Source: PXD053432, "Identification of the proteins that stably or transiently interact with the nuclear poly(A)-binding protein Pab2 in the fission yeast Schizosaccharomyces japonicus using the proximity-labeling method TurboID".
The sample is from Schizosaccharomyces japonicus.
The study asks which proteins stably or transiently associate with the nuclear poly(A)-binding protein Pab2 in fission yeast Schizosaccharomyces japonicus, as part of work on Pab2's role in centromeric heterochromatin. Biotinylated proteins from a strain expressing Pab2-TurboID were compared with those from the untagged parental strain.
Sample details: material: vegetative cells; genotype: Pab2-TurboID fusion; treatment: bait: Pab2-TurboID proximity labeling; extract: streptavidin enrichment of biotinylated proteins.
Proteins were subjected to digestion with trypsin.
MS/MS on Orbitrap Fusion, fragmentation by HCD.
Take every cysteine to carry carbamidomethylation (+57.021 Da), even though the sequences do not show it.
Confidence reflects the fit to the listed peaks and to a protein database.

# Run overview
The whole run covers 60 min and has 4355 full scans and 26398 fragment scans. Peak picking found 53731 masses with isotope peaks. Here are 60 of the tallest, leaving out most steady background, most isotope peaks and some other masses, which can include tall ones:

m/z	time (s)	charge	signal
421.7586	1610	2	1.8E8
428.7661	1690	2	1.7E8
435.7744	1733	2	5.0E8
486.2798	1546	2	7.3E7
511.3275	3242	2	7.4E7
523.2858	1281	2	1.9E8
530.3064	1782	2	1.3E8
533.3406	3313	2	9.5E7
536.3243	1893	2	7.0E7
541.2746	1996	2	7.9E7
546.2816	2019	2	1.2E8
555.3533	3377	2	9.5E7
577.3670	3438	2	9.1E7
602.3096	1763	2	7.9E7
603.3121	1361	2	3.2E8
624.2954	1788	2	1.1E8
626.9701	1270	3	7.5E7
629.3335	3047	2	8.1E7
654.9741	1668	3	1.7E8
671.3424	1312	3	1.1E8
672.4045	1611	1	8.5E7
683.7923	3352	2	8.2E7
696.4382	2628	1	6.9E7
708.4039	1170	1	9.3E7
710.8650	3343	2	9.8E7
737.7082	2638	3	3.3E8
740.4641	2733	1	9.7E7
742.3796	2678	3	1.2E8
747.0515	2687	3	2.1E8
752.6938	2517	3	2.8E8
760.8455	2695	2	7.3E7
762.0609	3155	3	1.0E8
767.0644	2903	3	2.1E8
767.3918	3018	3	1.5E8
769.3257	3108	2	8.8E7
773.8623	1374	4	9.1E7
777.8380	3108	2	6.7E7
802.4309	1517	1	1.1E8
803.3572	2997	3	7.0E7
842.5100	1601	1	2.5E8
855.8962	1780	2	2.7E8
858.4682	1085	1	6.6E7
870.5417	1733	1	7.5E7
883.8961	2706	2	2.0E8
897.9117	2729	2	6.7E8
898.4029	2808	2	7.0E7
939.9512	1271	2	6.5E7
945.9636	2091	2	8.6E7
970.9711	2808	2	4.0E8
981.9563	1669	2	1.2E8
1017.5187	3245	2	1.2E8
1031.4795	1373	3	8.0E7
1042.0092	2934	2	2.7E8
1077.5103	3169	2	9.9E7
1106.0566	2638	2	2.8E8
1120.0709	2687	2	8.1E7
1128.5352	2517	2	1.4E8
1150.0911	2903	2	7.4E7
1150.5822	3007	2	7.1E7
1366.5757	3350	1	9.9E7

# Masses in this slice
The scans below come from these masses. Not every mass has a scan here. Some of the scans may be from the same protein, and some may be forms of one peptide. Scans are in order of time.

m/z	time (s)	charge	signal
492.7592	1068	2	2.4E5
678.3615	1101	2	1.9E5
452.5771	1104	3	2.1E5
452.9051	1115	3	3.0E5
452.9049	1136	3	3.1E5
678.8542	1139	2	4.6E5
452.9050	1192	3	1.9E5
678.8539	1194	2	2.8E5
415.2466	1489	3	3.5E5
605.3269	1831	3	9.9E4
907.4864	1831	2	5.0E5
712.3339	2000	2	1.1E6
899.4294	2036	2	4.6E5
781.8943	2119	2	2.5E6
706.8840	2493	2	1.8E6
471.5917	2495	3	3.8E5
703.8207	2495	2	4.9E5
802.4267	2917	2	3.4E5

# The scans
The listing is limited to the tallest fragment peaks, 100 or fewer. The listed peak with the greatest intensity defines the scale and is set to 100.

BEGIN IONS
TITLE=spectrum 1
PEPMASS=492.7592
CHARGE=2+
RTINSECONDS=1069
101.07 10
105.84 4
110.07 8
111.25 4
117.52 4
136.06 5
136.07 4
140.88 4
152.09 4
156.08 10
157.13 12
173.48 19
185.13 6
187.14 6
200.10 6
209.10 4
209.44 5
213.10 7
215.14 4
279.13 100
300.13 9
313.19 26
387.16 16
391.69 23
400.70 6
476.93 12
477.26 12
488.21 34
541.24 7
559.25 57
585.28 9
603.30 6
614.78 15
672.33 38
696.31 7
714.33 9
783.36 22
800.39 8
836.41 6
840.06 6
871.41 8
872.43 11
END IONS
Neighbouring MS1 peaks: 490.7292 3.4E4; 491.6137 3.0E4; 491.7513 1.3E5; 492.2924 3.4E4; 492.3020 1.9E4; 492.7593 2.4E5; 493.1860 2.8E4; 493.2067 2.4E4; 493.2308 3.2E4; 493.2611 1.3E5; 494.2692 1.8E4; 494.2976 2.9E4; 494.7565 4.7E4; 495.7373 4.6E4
Peptide matches:
* LAQLATSSGH [0.99]
Source protein: GYF domain-containing protein (mpd2, B6K087)
Marked peaks: immonium Q 101.07; immonium H 110.07; y1 156.08; a2 157.13; b2 185.13; int. AQ 200.10; y2 213.10; y3 300.13; b3 313.19; y4 387.16; y8-H2O++ 391.69; y8++ 400.70; y5 488.21; y6-H2O 541.24; y6 559.25; y7 672.33; y8-NH3 783.36; y8 800.39

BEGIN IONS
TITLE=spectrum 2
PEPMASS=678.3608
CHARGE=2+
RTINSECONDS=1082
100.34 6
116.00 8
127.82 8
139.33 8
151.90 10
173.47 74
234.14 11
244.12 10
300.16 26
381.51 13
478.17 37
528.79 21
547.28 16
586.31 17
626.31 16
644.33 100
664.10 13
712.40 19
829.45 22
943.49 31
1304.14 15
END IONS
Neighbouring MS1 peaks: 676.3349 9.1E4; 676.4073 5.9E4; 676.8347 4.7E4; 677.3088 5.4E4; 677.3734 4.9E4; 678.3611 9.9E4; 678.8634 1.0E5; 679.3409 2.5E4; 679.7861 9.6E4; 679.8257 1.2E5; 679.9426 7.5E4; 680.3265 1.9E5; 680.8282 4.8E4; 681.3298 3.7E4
Peptide matches:
* IADLNGKPPTDSK [0.99]
Source protein: GYF domain-containing protein (mpd2, B6K087)
Marked peaks: y2 234.14; b3 300.16; y10++ 528.79; y5 547.28; y11++ 586.31; y6-H2O 626.31; y6 644.33; b7 712.40; y8 829.45; y9 943.49

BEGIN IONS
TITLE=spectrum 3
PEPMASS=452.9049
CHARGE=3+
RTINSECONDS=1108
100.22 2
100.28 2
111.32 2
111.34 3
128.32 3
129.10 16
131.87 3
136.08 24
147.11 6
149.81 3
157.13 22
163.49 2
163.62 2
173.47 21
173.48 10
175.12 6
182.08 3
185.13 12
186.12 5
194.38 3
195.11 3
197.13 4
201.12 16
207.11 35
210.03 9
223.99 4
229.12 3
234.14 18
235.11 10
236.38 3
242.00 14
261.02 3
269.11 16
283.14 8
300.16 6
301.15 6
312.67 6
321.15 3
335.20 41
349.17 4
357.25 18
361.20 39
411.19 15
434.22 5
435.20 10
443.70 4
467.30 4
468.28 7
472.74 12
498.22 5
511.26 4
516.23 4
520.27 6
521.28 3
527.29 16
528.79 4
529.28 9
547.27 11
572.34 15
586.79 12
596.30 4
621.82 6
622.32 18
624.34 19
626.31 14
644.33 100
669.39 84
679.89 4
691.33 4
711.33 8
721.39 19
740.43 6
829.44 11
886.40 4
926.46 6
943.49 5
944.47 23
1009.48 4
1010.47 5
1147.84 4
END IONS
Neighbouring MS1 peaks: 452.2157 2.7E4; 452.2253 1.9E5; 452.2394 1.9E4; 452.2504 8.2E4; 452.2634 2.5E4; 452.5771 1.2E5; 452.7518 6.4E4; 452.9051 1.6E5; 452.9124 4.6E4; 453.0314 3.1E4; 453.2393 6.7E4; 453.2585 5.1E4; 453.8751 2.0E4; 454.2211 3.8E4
Against scan 2, the neutral mass is about 0.99 Da heavier. Shared peaks include scan 2's b3, y2, y5, y6 and y8. Moved by the same mass, divided by the ion's charge: scan 2's y9 to 944.47, y10++ to 529.28, y11++ to 586.79.
Peptide matches:
* IADLN[Deamidated]GKPPTDSK [0.99]
Source protein: GYF domain-containing protein (mpd2, B6K087)
Marked peaks: y1-H2O 129.10; y1 147.11; a2 157.13; b2 185.13; y2 234.14; b3 300.16; int. N[Deamidated]GK 301.15; y3 349.17; int. PPTD 411.19; y9++ 472.74; int. PPTDS 498.22; y10-H2O++ 520.27; y10++ 529.28; y5 547.27; y11++ 586.79; y12++ 622.32; y6-H2O 626.31; y6 644.33; y8 829.44; y9-H2O 926.46; y9 944.47

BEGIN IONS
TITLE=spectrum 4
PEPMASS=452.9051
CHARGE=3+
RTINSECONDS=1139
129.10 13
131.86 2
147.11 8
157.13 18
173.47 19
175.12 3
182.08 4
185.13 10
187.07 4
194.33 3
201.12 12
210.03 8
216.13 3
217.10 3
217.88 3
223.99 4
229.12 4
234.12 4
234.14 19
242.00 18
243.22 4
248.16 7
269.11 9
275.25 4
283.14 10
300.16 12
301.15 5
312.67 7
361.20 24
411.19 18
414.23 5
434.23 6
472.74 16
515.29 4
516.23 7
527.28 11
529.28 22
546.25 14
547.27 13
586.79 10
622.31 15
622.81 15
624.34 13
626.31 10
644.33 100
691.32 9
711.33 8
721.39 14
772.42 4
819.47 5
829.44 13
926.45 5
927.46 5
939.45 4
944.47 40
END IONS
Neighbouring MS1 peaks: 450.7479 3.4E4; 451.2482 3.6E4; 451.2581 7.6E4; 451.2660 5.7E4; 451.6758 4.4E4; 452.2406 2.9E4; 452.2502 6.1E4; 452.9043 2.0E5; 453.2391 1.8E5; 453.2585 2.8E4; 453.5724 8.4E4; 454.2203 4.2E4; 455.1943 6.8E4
Same precursor as scan 3. Shared peaks include scan 3's y5, y6, y8, y9, y9++, y10++, y11++ and y12++.
Peptide matches:
* IADLN[Deamidated]GKPPTDSK [0.99]
Source protein: GYF domain-containing protein (mpd2, B6K087)
Marked peaks: y1-H2O 129.10; y1 147.11; a2 157.13; b2 185.13; int. AD 187.07; y2-H2O 216.13; y2 234.14; b3 300.16; int. N[Deamidated]GK 301.15; int. PPTD 411.19; y9++ 472.74; y10++ 529.28; y5 547.27; y11++ 586.79; y12++ 622.31; y12++ 13C 622.81; y6-H2O 626.31; y6 644.33; y7 772.42; y8 829.44; y9-H2O 926.45; y9-H2O 13C 927.46; y9 944.47

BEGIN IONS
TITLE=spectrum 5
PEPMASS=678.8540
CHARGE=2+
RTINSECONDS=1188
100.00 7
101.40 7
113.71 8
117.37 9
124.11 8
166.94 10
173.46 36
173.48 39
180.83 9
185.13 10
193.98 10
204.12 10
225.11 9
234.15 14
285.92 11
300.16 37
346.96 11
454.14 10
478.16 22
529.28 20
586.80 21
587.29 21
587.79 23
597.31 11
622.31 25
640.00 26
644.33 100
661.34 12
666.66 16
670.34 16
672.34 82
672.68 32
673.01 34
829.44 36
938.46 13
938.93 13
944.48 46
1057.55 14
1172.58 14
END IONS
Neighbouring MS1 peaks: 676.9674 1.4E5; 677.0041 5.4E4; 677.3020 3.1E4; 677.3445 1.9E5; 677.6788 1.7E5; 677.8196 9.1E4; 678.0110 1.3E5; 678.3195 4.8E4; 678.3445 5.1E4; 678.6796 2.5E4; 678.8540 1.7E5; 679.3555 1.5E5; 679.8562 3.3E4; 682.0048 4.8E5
The same neutral mass as scan 4, in a different charge state. Recurring here: scan 4's b3, y2, y6, y8, y9, y10++, y11++ and y12++.
Peptide matches:
* IADLN[Deamidated]GKPPTDSK [0.99]
Source protein: GYF domain-containing protein (mpd2, B6K087)
Marked peaks: b2 185.13; y2 234.15; b3 300.16; y10++ 529.28; y11++ 586.80; y12++ 622.31; y6 644.33; precursor-NH3++ 670.34; y8 829.44; y9 944.48; y10 1057.55; y11 1172.58

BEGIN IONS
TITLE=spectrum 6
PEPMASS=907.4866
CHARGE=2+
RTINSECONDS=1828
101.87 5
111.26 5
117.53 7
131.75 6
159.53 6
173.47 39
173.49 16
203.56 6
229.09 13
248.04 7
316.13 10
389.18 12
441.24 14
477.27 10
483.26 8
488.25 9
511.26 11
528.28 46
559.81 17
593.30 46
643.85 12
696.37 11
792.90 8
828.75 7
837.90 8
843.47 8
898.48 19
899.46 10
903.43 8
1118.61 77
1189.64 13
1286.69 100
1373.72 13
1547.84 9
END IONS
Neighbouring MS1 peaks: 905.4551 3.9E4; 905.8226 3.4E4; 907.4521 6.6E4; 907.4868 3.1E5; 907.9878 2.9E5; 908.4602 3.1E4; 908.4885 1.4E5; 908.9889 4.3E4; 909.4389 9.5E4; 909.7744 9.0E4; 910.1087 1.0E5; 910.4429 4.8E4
Peptide matches:
* LVNNSPAPSTASVVSGSVK [0.90]
Source protein: GYF domain-containing protein (mpd2, B6K087)
Marked peaks: int. NN 229.09; int. NNS 316.13; b4 441.24; y5 477.27; b5-NH3 511.26; b5 528.28; y12++ 559.81; y14++ 643.85; b7 696.37; y17-NH3++ 792.90; precursor-H2O++ 898.48; y12 1118.61; y13 1189.64; y14 1286.69; y15 1373.72

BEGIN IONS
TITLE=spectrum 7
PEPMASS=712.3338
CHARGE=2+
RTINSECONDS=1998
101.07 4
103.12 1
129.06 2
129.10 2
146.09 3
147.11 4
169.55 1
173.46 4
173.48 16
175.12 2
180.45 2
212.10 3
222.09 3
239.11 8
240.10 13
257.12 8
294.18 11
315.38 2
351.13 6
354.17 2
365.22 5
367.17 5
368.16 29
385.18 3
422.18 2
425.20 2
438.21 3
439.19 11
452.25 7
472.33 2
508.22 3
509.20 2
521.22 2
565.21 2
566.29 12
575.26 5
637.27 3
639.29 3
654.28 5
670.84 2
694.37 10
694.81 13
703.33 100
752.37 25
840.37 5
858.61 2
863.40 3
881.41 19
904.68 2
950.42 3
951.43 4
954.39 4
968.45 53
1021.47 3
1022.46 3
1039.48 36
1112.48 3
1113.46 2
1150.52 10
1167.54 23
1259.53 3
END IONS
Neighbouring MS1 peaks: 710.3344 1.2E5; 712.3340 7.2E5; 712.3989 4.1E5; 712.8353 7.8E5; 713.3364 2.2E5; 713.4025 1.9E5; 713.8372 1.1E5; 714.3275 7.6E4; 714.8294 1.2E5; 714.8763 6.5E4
Peptide matches:
* QQQASEWNSAFK [0.99]
Source protein: GYF domain-containing protein (mpd2, B6K087)
Marked peaks: a1 101.07; y1-H2O 129.10; y1 147.11; b2-H2O 239.11; b2-NH3 240.10; b2 257.12; y2 294.18; y3 365.22; b3-H2O 367.17; b3-NH3 368.16; b3 385.18; b4-H2O 438.21; b4-NH3 439.19; y4 452.25; y5 566.29; y10-H2O++ 575.26; y11-H2O++ 639.29; b6-H2O 654.28; precursor-H2O++ 703.33; y6 752.37; b7-H2O 840.37; y7-H2O 863.40; y7 881.41; y8-H2O 950.42; y8-NH3 951.43; b8-H2O 954.39; y8 968.45; y9-H2O 1021.47; y9-NH3 1022.46; y9 1039.48; b10-H2O 1112.48; b10-NH3 1113.46; y10-NH3 1150.52; y10 1167.54; b11-H2O 1259.53

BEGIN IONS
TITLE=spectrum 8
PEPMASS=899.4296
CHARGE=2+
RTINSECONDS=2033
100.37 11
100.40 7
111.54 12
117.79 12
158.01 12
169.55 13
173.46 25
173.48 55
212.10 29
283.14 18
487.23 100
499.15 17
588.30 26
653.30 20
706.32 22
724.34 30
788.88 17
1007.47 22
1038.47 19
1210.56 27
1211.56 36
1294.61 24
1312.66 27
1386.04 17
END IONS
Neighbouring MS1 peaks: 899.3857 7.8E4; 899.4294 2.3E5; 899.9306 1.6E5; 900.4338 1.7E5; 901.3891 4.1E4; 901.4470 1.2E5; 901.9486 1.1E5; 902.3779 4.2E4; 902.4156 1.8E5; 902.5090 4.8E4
Peptide matches:
* TTATNVATNNHSVPNAW [0.60]
Source protein: GYF domain-containing protein (mpd2, B6K087), if the peptide is right
Marked peaks: int. PNA 283.14; y4 487.23; b6 588.30; b16-NH3++ 788.88; y9 1038.47; y11 1210.56; y11 13C 1211.56; b13-NH3 1294.61

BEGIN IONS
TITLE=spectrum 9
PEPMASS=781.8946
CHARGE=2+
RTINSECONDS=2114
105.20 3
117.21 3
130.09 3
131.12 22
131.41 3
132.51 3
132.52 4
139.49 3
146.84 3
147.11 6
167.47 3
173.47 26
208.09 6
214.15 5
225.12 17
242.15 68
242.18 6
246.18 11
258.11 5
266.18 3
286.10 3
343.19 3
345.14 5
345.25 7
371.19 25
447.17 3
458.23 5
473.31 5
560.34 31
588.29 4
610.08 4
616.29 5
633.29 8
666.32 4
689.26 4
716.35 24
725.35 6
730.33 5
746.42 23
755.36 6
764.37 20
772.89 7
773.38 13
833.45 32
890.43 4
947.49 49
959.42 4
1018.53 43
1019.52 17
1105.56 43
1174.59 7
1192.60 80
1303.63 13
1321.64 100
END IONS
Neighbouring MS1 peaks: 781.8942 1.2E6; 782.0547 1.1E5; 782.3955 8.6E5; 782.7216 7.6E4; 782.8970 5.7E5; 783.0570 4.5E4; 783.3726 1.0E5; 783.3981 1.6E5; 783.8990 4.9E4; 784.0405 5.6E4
Peptide matches:
* LQESSANSWSQVVK [0.99]
Source protein: GYF domain-containing protein (mpd2, B6K087)
Marked peaks: y1-NH3 130.09; y1 147.11; a2 214.15; b2-NH3 225.12; b2 242.15; y2 246.18; int. QE 258.11; a3 343.19; int. QES 345.14; y3 345.25; b3 371.19; b4 458.23; y4 473.31; y5 560.34; y11-NH3++ 588.29; b6 616.29; y13-H2O++ 716.35; y13++ 725.35; b7 730.33; y6 746.42; precursor-H2O++ 772.89; precursor-NH3++ 773.38; y7 833.45; y8 947.49; y9 1018.53; y10 1105.56; y11-H2O 1174.59; y11 1192.60; y12-H2O 1303.63; y12 1321.64

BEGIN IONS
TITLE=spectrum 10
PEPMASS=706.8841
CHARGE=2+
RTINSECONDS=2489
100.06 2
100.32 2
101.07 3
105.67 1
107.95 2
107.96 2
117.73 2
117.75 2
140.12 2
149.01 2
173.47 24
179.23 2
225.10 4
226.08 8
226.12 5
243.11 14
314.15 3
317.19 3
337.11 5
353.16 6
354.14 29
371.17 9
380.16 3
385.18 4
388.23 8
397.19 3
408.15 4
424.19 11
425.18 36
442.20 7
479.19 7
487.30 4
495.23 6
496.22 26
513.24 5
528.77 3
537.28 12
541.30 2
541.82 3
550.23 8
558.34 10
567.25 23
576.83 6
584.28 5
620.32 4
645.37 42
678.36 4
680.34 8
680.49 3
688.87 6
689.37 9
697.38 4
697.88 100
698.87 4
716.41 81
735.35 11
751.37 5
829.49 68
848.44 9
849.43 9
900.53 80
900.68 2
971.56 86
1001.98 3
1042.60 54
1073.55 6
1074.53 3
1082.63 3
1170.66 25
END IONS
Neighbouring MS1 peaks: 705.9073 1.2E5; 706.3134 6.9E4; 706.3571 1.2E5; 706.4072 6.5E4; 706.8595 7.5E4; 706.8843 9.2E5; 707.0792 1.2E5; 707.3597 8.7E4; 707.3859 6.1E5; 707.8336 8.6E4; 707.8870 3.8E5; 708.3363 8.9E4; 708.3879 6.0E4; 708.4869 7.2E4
Peptide matches:
* QNQAAALASAVAAAR [0.99]
Source protein: GYF domain-containing protein (mpd2, B6K087)
Marked peaks: a1 101.07; b2-H2O 225.10; b2-NH3 226.08; b2 243.11; int. NQA 314.15; y3 317.19; b3-H2O 353.16; b3-NH3 354.14; b3 371.17; int. NQAA 385.18; y4 388.23; b4-H2O 424.19; b4-NH3 425.18; b4 442.20; y5 487.30; b5-H2O 495.23; b5-NH3 496.22; b5 513.24; y6 558.34; b6-NH3 567.25; y13-H2O++ 576.83; b6 584.28; y7 645.37; b7-NH3 680.34; precursor-H2O++ 697.88; y8 716.41; b8-NH3 751.37; y9 829.49; y10 900.53; y11 971.56; y12 1042.60; y13 1170.66

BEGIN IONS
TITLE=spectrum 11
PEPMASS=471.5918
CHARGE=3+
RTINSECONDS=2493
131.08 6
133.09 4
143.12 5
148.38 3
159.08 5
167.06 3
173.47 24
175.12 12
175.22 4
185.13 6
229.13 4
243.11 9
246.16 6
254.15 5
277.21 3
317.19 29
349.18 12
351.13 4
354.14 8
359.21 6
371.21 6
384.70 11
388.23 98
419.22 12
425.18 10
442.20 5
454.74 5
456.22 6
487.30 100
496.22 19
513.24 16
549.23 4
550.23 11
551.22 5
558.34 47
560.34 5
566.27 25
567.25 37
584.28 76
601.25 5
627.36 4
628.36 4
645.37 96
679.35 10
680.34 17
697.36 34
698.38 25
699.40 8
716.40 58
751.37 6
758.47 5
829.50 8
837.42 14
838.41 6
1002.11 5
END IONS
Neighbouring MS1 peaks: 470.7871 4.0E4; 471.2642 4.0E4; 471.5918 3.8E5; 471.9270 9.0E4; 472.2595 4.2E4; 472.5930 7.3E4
The same neutral mass as scan 10, in a different charge state and at about the same time. Shared peaks include that scan's b6, y3, y4, y5, y6, y7, y8 and y9.
Peptide matches:
* QNQAAALASAVAAAR [0.99]
Source protein: GYF domain-containing protein (mpd2, B6K087)
Marked peaks: int. AS-CO 131.08; int. AS 159.08; y1 175.12; int. AL 185.13; y2-NH3 229.13; b2 243.11; y2 246.16; y3 317.19; b3-NH3 354.14; y4 388.23; b4-NH3 425.18; b4 442.20; y5 487.30; b5-NH3 496.22; b5 513.24; y6 558.34; b6-H2O 566.27; b6-NH3 567.25; b6 584.28; y7-H2O 627.36; y7 645.37; b7-H2O 679.35; b7-NH3 680.34; b7 697.36; y8 716.40; b8-NH3 751.37; y9 829.50; b9-H2O 837.42; b9-NH3 838.41

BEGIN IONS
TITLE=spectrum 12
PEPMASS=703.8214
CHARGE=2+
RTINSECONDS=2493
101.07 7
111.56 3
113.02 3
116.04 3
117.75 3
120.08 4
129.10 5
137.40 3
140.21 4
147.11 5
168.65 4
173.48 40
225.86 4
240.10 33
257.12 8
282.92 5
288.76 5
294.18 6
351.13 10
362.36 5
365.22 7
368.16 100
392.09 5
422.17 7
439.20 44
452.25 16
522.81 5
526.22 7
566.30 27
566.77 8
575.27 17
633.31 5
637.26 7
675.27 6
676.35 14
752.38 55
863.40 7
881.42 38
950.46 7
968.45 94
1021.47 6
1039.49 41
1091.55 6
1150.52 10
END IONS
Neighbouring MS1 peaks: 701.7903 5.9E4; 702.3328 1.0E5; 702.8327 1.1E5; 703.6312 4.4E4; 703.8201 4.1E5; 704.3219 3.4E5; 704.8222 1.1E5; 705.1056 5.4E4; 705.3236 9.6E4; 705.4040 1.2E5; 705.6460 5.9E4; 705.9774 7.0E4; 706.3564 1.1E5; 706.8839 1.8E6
Compared with scan 7, this peptide measures about 17.02 Da lighter. Recurring here: that scan's y2, y3, y4, y5, y6, y7, y8 and y9. Moved by the same mass: that scan's b2 to 240.10, b3 to 368.16.
Peptide matches:
* [Gln->pyro-Glu]-QQQASEWNSAFK [0.99]
Source protein: GYF domain-containing protein (mpd2, B6K087)
Marked peaks: immonium Q 101.07; immonium F 120.08; y1-H2O 129.10; y1 147.11; b2 240.10; int. QQ 257.12; y2 294.18; b3-NH3 351.13; y3 365.22; b3 368.16; b4-NH3 422.17; b4 439.20; y4 452.25; y5 566.30; y10-H2O++ 575.27; b6-H2O 637.26; y6 752.38; y7 881.42; y8 968.45; y9 1039.49; y10-NH3 1150.52

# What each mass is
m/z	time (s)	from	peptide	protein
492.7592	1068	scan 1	LAQLATSSGH	mpd2
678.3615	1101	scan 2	IADLNGKPPTDSK	mpd2
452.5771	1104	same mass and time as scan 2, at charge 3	IADLNGKPPTDSK	mpd2
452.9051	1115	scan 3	IADLN[Deamidated]GKPPTDSK	mpd2
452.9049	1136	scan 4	IADLN[Deamidated]GKPPTDSK	mpd2
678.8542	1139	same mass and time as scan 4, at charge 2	IADLN[Deamidated]GKPPTDSK	mpd2
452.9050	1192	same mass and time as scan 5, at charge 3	IADLN[Deamidated]GKPPTDSK	mpd2
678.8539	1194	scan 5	IADLN[Deamidated]GKPPTDSK	mpd2
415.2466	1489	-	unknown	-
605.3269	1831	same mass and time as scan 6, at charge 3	LVNNSPAPSTASVVSGSVK	mpd2
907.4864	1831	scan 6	LVNNSPAPSTASVVSGSVK	mpd2
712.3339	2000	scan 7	QQQASEWNSAFK	mpd2
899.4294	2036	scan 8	TTATNVATNNHSVPNAW (uncertain)	mpd2, if the peptide is right
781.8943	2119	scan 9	LQESSANSWSQVVK	mpd2
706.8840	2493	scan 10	QNQAAALASAVAAAR	mpd2
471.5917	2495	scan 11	QNQAAALASAVAAAR	mpd2
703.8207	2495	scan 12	[Gln->pyro-Glu]-QQQASEWNSAFK	mpd2
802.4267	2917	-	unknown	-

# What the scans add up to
- Scans 1, 2, 3, 4, 5, 6, 7, 9, 10, 11 and 12: 6 peptides of GYF domain-containing protein (mpd2, B6K087). These scans cover residues 657-671, 778-796, 813-822, 890-916 and 921-932 of its 943 residues. Scan 8 may belong here too.